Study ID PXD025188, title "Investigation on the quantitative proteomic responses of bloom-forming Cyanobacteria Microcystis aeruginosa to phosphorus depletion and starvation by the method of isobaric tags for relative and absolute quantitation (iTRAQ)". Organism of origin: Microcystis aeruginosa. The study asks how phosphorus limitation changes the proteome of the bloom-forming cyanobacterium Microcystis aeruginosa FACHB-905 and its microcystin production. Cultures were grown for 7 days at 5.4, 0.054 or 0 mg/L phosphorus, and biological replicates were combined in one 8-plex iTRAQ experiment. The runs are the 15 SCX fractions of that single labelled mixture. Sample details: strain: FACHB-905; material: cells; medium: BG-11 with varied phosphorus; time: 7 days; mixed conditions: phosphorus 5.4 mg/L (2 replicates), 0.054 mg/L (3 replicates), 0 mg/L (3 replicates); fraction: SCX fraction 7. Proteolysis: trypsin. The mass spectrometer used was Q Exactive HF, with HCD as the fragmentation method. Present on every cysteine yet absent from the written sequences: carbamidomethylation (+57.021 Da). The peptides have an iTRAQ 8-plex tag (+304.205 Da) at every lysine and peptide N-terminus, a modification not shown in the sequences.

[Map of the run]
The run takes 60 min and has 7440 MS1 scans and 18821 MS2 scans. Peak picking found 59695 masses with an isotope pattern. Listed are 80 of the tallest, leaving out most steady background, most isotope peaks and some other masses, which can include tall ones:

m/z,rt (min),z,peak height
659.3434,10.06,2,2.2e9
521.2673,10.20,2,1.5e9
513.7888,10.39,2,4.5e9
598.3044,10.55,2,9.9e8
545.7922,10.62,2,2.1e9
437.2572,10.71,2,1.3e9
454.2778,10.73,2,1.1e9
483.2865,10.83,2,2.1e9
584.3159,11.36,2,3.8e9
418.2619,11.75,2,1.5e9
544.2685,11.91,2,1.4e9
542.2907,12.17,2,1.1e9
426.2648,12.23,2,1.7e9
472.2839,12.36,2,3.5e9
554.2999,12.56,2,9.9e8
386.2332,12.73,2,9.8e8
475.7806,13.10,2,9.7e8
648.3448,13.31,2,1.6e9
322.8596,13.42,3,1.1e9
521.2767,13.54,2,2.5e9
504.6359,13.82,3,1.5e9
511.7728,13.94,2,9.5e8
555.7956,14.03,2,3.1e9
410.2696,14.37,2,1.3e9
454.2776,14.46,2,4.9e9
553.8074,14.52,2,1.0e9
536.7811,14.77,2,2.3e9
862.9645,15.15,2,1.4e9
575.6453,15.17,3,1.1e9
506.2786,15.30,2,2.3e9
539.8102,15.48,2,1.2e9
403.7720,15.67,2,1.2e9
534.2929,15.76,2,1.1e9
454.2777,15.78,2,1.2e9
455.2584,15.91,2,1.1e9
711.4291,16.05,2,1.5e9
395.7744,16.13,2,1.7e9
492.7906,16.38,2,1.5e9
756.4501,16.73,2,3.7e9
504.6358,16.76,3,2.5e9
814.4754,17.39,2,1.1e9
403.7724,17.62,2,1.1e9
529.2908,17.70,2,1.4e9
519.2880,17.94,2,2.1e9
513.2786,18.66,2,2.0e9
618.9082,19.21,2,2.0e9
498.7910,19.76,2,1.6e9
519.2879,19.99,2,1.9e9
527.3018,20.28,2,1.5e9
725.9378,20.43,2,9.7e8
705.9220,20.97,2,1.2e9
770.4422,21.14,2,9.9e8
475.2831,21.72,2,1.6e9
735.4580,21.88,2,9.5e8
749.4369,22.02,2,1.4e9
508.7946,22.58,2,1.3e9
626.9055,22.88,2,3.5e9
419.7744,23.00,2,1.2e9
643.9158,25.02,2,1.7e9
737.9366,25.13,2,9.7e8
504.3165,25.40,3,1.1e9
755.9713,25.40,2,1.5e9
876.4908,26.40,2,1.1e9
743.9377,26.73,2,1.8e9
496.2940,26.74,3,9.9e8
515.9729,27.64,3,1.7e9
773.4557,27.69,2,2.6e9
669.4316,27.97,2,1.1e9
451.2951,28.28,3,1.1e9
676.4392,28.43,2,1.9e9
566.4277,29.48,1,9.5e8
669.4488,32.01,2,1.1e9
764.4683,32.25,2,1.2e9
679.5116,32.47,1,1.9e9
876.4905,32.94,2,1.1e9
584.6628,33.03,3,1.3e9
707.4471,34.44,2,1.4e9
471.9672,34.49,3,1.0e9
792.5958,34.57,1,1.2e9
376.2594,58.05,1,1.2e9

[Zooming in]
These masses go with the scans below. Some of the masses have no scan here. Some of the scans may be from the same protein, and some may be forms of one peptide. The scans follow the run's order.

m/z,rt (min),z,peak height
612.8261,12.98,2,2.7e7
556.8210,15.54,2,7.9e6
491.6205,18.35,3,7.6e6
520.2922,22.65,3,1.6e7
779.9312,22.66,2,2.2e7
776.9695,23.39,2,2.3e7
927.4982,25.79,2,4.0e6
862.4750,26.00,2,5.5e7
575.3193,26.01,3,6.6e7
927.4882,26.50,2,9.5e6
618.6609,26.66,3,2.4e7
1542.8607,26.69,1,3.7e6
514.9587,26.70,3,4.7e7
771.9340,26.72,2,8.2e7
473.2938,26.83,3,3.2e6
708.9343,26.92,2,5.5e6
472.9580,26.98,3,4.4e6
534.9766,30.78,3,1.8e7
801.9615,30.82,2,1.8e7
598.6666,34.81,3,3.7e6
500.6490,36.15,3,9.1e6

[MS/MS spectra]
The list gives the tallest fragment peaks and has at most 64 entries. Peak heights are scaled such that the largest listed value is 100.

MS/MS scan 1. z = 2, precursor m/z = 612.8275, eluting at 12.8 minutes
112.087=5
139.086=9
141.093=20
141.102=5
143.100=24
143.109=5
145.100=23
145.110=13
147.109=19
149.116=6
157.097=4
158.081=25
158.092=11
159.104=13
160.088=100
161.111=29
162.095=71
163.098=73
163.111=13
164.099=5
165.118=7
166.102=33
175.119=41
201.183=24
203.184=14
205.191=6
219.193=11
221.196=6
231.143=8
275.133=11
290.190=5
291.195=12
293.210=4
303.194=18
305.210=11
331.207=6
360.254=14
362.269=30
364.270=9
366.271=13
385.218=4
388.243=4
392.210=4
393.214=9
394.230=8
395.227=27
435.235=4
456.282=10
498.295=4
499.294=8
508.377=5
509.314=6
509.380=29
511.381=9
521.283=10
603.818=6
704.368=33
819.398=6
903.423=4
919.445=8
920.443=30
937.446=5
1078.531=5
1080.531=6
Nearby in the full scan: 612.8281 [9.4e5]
What each peak is: 175.119 y1 | 704.368 y7 | 819.398 y8 | 521.283 b2 | 937.446 b7 | 158.092 y1-NH3 | 385.218 y3-NH3 | 919.445 b7-H2O | 920.443 b7-NH3 | 603.818 prec-H2O 2+ | 112.087 imm(R-NH3) | 305.210 tag ion
First choice: TDSSGANLR
Confidence: 99%
Other contenders: none close
From: Uncharacterized protein (MAE_52050, B0JXY9)

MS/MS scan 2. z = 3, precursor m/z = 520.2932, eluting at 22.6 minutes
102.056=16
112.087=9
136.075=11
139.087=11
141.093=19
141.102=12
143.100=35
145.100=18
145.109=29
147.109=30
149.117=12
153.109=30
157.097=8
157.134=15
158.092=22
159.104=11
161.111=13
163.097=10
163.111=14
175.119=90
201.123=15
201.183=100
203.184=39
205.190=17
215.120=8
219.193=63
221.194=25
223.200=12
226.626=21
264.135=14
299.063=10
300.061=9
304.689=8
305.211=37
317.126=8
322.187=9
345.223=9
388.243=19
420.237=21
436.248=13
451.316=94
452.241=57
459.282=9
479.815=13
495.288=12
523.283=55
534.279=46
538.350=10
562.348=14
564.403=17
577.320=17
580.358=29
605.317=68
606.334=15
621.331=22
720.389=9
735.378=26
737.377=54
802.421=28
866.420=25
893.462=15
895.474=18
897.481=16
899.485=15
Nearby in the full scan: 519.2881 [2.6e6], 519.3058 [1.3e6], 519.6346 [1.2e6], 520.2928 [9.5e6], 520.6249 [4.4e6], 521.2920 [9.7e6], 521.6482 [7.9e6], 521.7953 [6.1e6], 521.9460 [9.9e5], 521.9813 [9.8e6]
What each peak is: 451.316 y1 | 580.358 y2 | 523.283 b2 | 866.420 b5 | 562.348 y2-H2O | 459.282 b2-CH4SO | 802.421 b5-CH4SO | 495.288 a2 | 102.056 imm(E) | 305.211 tag ion
First choice: M[+15.9949]AIDDLEK
Confidence: 90%
Other contenders: none close
From: Sulfite reductase [ferredoxin] (sir, B0JW71)

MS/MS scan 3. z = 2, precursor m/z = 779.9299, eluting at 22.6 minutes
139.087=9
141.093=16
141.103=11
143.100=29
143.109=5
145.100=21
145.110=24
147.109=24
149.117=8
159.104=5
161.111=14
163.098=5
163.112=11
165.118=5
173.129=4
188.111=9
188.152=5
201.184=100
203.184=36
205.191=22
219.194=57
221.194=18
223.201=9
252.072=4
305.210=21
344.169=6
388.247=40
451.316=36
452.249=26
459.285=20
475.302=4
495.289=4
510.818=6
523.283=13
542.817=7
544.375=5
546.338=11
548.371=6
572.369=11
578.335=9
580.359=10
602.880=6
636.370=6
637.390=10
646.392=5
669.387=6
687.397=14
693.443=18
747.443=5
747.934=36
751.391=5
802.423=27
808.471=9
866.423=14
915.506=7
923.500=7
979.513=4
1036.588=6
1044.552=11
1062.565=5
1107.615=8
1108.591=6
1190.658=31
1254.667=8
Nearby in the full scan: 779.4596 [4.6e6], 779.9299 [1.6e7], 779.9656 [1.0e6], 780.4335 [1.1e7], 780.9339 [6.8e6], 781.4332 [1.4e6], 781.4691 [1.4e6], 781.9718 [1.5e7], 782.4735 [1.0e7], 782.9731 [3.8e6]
Same neutral mass as scan 2, at another charge and at about the same time. Recurring here: scan 2's b2, b5, y1 and y2.
What each peak is: 451.316 y1 | 580.359 y2 | 693.443 y3 | 808.471 y4 | 923.500 y5 | 1036.588 y6 | 1107.615 y7 | 452.249 b1 | 523.283 b2 | 636.370 b3 | 751.391 b4 | 866.423 b5 | 979.513 b6 | 459.285 b2-CH4SO | 572.369 b3-CH4SO | 687.397 b4-CH4SO | 802.423 b5-CH4SO | 915.506 b6-CH4SO | 1044.552 b7-CH4SO | 495.289 a2 | 747.934 prec-CH4SO 2+ | 305.210 tag ion
First choice: M[+15.9949]AIDDLEK
Confidence: 99%
Other contenders: none close
From: Sulfite reductase [ferredoxin] (sir, B0JW71)

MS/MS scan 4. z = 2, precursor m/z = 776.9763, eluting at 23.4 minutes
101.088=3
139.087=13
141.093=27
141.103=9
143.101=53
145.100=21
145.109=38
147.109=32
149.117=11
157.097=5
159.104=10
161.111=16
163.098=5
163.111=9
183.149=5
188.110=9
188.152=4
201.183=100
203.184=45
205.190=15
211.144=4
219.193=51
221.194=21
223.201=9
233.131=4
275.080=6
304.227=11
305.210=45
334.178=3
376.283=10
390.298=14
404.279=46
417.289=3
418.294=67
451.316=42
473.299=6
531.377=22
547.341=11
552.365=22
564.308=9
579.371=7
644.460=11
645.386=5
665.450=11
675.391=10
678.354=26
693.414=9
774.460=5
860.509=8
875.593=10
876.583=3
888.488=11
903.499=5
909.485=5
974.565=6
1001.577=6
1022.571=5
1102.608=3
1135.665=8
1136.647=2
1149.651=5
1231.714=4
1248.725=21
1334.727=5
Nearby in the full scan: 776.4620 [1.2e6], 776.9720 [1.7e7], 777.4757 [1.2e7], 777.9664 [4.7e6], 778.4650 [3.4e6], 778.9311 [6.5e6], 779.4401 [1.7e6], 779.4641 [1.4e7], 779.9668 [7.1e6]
What each peak is: 451.316 y1 | 579.371 y2 | 693.414 y3 | 909.485 y5 | 1022.571 y6 | 1135.665 y7 | 418.294 b1 | 531.377 b2 | 644.460 b3 | 974.565 b6 | 390.298 a1 | 305.210 tag ion
First choice: IILTDNQK
Confidence: 70%
Other contenders: none close
From: Uncharacterized protein (MAE_52050, B0JXY9), if the peptide is right

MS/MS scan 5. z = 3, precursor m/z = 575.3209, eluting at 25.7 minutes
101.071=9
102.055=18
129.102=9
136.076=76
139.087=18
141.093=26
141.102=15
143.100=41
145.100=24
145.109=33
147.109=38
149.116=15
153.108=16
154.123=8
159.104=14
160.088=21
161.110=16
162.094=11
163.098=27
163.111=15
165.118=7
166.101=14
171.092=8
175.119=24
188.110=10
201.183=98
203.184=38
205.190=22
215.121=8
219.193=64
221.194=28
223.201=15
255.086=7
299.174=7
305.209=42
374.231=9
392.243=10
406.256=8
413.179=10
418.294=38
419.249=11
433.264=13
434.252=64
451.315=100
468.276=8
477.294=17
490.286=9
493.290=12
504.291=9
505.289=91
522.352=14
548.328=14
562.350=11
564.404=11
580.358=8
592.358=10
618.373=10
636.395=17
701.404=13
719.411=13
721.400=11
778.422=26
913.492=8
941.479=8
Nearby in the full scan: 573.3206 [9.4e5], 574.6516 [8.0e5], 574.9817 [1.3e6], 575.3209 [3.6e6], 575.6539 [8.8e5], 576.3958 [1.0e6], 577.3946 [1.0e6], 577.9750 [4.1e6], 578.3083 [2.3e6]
What each peak is: 451.315 y1 | 636.395 y3 | 392.243 b1 | 493.290 b2 | 592.358 b3 | 721.400 b4 | 778.422 b5 | 941.479 b6 | 562.350 y2-NH3 | 913.492 a6 | 101.071 imm(Q) | 102.055 imm(E) | 136.076 imm(Y) | 305.209 tag ion
First choice: STVEGYFGQK
Confidence: 99%
Other contenders: none close
From: Sulfite reductase [ferredoxin] (sir, B0JW71)

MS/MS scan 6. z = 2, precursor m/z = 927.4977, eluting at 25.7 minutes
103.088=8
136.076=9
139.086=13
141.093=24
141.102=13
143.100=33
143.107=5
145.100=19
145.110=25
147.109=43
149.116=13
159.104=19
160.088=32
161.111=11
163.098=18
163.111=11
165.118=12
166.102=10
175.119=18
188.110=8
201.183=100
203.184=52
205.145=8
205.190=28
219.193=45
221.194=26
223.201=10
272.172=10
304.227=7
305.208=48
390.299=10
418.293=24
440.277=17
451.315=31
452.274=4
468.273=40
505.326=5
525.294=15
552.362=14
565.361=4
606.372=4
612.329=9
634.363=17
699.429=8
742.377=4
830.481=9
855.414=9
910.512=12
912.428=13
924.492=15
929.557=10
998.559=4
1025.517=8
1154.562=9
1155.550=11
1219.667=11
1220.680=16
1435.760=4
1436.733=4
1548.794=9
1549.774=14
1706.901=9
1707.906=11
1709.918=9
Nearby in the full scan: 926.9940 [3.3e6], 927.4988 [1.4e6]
What each peak is: 451.315 y1 | 552.362 y2 | 699.429 y3 | 468.273 b1 | 525.294 b2 | 612.329 b3 | 855.414 b5 | 912.428 b6 | 1025.517 b7 | 1154.562 b8 | 440.277 a1 | 136.076 imm(Y) | 305.208 tag ion
First choice: YGSENGLEFTK via the M+1 peak
Confidence: 99%
Other contenders: none close
From: Photosystem II reaction center Psb28 protein (psb28, B0JGJ5)

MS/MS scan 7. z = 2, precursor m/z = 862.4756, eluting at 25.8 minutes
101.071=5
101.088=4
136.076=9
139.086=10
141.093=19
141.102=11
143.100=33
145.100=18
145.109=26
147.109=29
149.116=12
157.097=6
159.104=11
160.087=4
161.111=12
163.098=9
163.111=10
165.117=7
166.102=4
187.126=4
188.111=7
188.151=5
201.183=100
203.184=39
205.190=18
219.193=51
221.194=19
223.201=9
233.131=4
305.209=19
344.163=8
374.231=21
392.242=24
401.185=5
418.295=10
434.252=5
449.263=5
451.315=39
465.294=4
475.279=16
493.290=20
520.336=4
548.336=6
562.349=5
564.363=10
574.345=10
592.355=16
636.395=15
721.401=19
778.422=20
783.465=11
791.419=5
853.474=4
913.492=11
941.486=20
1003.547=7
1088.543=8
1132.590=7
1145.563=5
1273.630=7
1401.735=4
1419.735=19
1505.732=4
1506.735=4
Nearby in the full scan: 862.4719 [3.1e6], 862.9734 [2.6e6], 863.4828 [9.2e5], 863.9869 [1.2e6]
The same neutral mass as scan 5, in a different charge state and at about the same time. The peaks in common include scan 5's b1, b2, b3, b4, b5, b6, y1 and y3.
What each peak is: 451.315 y1 | 636.395 y3 | 783.465 y4 | 1003.547 y6 | 1132.590 y7 | 392.242 b1 | 493.290 b2 | 592.355 b3 | 721.401 b4 | 778.422 b5 | 941.486 b6 | 1088.543 b7 | 1145.563 b8 | 1273.630 b9 | 562.349 y2-NH3 | 475.279 b2-H2O | 574.345 b3-H2O | 465.294 a2 | 564.363 a3 | 913.492 a6 | 853.474 prec-H2O 2+ | 101.071 imm(Q) | 136.076 imm(Y) | 305.209 tag ion
First choice: STVEGYFGQK
Confidence: 99%
Other contenders: none close
From: Sulfite reductase [ferredoxin] (sir, B0JW71)

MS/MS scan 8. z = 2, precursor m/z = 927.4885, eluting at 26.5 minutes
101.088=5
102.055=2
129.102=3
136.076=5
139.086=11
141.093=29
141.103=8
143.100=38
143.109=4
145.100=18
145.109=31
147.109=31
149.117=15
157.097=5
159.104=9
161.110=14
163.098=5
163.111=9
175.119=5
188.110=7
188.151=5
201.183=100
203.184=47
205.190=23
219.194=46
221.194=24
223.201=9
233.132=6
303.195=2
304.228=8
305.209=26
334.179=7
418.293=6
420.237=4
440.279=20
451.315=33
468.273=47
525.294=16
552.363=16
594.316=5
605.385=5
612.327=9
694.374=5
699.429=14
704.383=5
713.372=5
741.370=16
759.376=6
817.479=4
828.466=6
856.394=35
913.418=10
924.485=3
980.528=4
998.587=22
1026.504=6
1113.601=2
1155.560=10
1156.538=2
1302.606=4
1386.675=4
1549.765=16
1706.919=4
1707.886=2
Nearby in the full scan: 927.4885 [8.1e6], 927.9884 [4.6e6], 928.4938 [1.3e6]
What each peak is: 451.315 y1 | 552.363 y2 | 699.429 y3 | 828.466 y4 | 998.587 y6 | 1113.601 y7 | 468.273 b1 | 525.294 b2 | 612.327 b3 | 741.370 b4 | 856.394 b5 | 913.418 b6 | 1026.504 b7 | 1302.606 b9 | 594.316 b3-H2O | 440.279 a1 | 713.372 a4 | 102.055 imm(E) | 136.076 imm(Y) | 305.209 tag ion
First choice: YGSEN[+0.9840]GLEFTK
Confidence: 99%
Other contenders: none close
From: Photosystem II reaction center Psb28 protein (psb28, B0JGJ5)

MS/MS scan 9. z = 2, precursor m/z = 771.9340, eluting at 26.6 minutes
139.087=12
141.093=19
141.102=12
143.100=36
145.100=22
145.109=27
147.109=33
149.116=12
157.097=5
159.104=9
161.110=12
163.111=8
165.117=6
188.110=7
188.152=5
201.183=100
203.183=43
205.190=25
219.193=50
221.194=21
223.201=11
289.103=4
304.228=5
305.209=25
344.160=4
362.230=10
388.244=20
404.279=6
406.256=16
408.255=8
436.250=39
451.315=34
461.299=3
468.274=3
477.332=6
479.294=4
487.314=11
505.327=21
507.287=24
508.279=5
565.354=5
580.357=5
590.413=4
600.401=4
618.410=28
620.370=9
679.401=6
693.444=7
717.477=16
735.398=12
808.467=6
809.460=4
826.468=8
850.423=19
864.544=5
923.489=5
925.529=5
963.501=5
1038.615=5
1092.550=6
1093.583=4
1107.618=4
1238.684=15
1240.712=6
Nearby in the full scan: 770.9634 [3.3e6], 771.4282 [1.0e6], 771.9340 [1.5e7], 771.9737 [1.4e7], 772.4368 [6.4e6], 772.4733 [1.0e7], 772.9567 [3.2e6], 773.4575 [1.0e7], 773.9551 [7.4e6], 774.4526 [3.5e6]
Compared with scan 3, the neutral mass is about 15.99 Da lighter. Recurring here: that scan's y1, y2, y3, y4, y5 and y7. Shifted by that mass: that scan's b1 to 436.250, b2 to 507.287, b3 to 620.370, b4 to 735.398, b5 to 850.423.
What each peak is: 451.315 y1 | 580.357 y2 | 693.444 y3 | 808.467 y4 | 923.489 y5 | 1107.618 y7 | 436.250 b1 | 507.287 b2 | 620.370 b3 | 735.398 b4 | 850.423 b5 | 963.501 b6 | 1092.550 b7 | 408.255 a1 | 479.294 a2 | 305.209 tag ion
First choice: MAIDDLEK
Confidence: 99%
Other contenders: none close
From: Sulfite reductase [ferredoxin] (sir, B0JW71)

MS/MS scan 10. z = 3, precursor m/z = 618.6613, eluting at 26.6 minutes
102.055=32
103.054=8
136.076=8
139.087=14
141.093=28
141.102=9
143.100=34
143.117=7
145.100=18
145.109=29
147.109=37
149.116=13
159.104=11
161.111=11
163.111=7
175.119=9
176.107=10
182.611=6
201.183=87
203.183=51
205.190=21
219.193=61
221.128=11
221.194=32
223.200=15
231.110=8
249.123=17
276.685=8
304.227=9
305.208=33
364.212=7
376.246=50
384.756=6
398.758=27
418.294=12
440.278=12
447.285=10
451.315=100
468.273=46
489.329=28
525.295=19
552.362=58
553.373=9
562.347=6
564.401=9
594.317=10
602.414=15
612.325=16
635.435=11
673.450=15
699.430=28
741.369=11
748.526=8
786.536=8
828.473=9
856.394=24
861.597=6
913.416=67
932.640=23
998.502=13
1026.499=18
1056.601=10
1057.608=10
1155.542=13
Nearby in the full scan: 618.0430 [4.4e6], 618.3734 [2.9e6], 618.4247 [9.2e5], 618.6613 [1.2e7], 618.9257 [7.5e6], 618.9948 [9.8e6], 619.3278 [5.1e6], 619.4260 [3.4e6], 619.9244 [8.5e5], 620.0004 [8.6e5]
The same neutral mass as scan 8, at another charge and at about the same time. The peaks in common include that scan's b4, b5, b6, b7, y1, y2, y3 and y4.
What each peak is: 451.315 y1 | 552.362 y2 | 276.685 y2 2+ | 699.430 y3 | 828.473 y4 | 468.273 b1 | 525.295 b2 | 612.325 b3 | 741.369 b4 | 856.394 b5 | 913.416 b6 | 1026.499 b7 | 1155.542 b8 | 594.317 b3-H2O | 440.278 a1 | 998.502 a7 | 102.055 imm(E) | 136.076 imm(Y) | 305.208 tag ion
First choice: YGSEN[+0.9840]GLEFTK
Confidence: 99%
Other contenders: none close
From: Photosystem II reaction center Psb28 protein (psb28, B0JGJ5)

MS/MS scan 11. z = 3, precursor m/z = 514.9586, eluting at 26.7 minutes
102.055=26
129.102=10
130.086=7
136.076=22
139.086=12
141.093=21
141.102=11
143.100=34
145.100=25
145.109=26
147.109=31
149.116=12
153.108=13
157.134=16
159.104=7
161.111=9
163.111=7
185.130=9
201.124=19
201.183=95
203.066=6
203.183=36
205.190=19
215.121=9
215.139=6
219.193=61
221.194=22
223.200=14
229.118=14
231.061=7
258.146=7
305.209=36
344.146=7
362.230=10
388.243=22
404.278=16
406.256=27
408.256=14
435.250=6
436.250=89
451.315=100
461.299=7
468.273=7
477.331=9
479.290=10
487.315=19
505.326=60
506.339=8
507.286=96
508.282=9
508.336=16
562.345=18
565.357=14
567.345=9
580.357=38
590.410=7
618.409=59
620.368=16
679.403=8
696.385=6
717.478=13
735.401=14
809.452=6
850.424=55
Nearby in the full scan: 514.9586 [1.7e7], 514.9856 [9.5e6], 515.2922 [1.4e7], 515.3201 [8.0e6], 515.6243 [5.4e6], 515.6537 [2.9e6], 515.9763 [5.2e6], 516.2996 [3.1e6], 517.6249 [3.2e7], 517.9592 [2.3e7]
The same neutral mass as scan 9, at another charge and at about the same time. Recurring here: scan 9's b1, b2, b3, b4, b5, y1 and y2.
What each peak is: 451.315 y1 | 580.357 y2 | 436.250 b1 | 507.286 b2 | 620.368 b3 | 735.401 b4 | 850.424 b5 | 562.345 y2-H2O | 408.256 a1 | 479.290 a2 | 102.055 imm(E) | 305.209 tag ion
First choice: MAIDDLEK
Confidence: 99%
Other contenders: none close
From: Sulfite reductase [ferredoxin] (sir, B0JW71)

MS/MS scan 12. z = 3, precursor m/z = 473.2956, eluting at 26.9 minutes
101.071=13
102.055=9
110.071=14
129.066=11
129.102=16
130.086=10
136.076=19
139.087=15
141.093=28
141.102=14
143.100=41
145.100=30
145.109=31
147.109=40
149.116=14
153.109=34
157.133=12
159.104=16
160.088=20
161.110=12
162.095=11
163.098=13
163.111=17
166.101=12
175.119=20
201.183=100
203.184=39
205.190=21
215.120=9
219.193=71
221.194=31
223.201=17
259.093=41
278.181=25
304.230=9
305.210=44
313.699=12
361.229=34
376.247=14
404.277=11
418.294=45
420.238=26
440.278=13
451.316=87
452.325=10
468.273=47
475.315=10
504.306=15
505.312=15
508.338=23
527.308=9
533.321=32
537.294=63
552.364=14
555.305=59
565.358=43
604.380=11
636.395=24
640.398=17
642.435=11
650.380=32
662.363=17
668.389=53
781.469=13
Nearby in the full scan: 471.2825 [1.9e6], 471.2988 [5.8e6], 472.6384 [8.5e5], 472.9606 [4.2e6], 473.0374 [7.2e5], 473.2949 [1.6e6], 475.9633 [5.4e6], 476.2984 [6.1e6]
What each peak is: 451.316 y1 | 508.338 y2 | 565.358 y3 | 636.395 y4 | 468.273 b1 | 555.305 b2 | 668.389 b3 | 781.469 b4 | 537.294 b2-H2O | 650.380 b3-H2O | 440.278 a1 | 527.308 a2 | 640.398 a3 | 136.076 imm(Y) | 305.210 tag ion
First choice: YSLLAGGK via the M+1 peak
Confidence: 99%
Other contenders: none close
From: dimethylallyltranstransferase (crtE, B0JU89)

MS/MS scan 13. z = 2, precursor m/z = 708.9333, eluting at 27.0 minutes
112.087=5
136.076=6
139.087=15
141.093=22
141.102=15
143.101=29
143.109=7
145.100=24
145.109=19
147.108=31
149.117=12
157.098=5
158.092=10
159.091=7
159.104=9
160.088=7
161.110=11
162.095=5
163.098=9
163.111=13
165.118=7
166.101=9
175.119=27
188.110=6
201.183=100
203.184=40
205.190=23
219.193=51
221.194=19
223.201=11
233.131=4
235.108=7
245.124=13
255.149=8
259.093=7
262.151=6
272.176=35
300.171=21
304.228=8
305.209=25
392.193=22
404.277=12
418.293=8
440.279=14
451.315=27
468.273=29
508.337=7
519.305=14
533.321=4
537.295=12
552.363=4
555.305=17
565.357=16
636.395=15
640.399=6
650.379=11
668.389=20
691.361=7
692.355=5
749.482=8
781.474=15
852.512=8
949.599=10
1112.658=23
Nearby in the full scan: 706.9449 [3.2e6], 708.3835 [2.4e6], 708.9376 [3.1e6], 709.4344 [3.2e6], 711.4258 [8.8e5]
What each peak is: 451.315 y1 | 508.337 y2 | 565.357 y3 | 636.395 y4 | 749.482 y5 | 949.599 y7 | 468.273 b1 | 555.305 b2 | 668.389 b3 | 781.474 b4 | 852.512 b5 | 537.295 b2-H2O | 650.379 b3-H2O | 440.279 a1 | 640.399 a3 | 136.076 imm(Y) | 305.209 tag ion
First choice: YSLLAGGK
Confidence: 99%
Other contenders: none close
From: dimethylallyltranstransferase (crtE, B0JU89)

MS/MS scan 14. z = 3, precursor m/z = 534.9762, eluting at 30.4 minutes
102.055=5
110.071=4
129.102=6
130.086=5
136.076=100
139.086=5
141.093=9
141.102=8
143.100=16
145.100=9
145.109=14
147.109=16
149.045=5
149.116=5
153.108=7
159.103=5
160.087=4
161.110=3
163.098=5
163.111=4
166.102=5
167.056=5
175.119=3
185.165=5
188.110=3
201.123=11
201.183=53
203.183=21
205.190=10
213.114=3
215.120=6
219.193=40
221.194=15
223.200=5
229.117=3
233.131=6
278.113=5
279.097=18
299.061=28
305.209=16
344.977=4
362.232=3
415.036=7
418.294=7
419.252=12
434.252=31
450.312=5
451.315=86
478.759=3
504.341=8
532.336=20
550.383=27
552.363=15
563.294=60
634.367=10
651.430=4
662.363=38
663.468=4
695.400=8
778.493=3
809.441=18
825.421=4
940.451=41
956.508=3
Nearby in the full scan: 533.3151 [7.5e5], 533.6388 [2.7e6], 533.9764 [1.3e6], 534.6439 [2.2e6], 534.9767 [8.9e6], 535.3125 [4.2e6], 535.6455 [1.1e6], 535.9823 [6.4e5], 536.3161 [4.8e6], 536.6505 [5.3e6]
What each peak is: 451.315 y1 | 550.383 y2 | 663.468 y3 | 778.493 y4 | 434.252 b1 | 563.294 b2 | 662.363 b3 | 825.421 b4 | 940.451 b5 | 634.367 a3 | 201.123 int(EV-CO) | 229.117 int(EV) | 279.097 int(YD) | 102.055 imm(E) | 136.076 imm(Y) | 305.209 tag ion
First choice: EEVYDLVK
Confidence: 99%
Other contenders: none close
From: Sulfite reductase [ferredoxin] (sir, B0JW71)

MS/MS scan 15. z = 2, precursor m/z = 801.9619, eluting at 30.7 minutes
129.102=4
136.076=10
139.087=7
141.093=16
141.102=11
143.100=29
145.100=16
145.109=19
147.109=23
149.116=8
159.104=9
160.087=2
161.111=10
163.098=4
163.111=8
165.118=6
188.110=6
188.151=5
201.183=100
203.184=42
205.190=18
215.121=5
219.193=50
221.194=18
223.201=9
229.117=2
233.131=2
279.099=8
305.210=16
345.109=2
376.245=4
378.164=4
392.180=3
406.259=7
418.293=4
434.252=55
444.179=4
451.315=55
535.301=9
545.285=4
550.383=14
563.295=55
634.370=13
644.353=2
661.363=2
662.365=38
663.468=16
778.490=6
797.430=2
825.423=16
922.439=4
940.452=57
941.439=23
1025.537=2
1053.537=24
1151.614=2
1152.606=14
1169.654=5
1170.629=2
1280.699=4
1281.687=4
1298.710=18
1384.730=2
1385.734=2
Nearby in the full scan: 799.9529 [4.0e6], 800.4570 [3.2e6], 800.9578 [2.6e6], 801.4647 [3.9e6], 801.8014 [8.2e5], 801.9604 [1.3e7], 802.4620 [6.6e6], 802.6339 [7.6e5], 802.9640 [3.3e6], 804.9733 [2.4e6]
Same neutral mass as scan 14, at another charge and at about the same time. The peaks in common include scan 14's b2, b3, b4, b5, y1, y2, y3 and y4.
What each peak is: 451.315 y1 | 550.383 y2 | 663.468 y3 | 778.490 y4 | 1169.654 y7 | 434.252 b1 | 563.295 b2 | 662.365 b3 | 825.423 b4 | 940.452 b5 | 1053.537 b6 | 1152.606 b7 | 545.285 b2-H2O | 644.353 b3-H2O | 922.439 b5-H2O | 406.259 a1 | 535.301 a2 | 634.370 a3 | 797.430 a4 | 1025.537 a6 | 229.117 int(EV) | 378.164 int(VYD) | 392.180 int(EVY) | 136.076 imm(Y) | 305.210 tag ion
First choice: EEVYDLVK
Confidence: 99%
Other contenders: none close
From: Sulfite reductase [ferredoxin] (sir, B0JW71)

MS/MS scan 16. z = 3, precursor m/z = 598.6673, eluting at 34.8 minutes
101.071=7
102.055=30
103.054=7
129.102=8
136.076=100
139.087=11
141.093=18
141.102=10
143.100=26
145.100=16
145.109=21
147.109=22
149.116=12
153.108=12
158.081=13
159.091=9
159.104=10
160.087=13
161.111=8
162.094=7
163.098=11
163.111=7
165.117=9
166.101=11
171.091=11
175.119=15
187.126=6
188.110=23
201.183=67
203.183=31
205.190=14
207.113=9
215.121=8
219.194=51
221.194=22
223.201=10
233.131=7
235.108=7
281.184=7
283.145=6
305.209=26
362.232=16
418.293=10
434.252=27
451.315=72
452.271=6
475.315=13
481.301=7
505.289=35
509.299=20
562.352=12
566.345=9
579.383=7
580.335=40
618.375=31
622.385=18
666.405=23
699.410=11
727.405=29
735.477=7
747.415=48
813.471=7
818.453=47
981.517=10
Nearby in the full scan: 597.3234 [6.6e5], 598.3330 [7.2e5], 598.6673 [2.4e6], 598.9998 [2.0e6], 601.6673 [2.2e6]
What each peak is: 451.315 y1 | 666.405 y3 | 813.471 y4 | 434.252 b1 | 505.289 b2 | 618.375 b3 | 747.415 b4 | 818.453 b5 | 981.517 b6 | 562.352 y2-NH3 | 101.071 imm(Q) | 102.055 imm(E) | 136.076 imm(Y) | 305.209 tag ion
First choice: EALEAYFSQK
Confidence: 99%
Other contenders: none close
From: Sulfite reductase [ferredoxin] (sir, B0JW71)

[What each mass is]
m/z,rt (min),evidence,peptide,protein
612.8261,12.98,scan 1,TDSSGANLR,Uncharacterized protein (B0JXY9)
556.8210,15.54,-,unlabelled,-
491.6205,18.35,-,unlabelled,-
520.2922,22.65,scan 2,M[+15.9949]AIDDLEK,sir
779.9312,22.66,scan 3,M[+15.9949]AIDDLEK,sir
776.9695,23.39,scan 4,IILTDNQK (uncertain),"Uncharacterized protein (B0JXY9), if the peptide is right"
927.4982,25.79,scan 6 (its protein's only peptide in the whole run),YGSENGLEFTK via the M+1 peak,psb28 (rests on one peptide)
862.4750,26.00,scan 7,STVEGYFGQK,sir
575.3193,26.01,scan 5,STVEGYFGQK,sir
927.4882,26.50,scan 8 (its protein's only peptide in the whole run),YGSEN[+0.9840]GLEFTK,psb28 (rests on one peptide)
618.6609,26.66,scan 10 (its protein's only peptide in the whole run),YGSEN[+0.9840]GLEFTK,psb28 (rests on one peptide)
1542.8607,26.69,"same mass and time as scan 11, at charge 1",MAIDDLEK,sir
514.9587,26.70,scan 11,MAIDDLEK,sir
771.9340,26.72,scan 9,MAIDDLEK,sir
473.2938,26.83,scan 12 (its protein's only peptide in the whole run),YSLLAGGK via the M+1 peak,crtE (rests on one peptide)
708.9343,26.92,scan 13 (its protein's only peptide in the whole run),YSLLAGGK,crtE (rests on one peptide)
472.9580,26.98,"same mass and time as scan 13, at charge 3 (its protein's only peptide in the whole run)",YSLLAGGK,crtE (rests on one peptide)
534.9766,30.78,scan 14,EEVYDLVK,sir
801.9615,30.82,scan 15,EEVYDLVK,sir
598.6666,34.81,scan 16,EALEAYFSQK,sir
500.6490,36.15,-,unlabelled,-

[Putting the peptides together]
- Scans 2, 3, 5, 7, 9, 11, 14, 15 and 16: 4 peptides of Sulfite reductase [ferredoxin] (sir, B0JW71). These scans cover residues 294-301, 335-344, 539-546 and 635-644 of its 645 residues.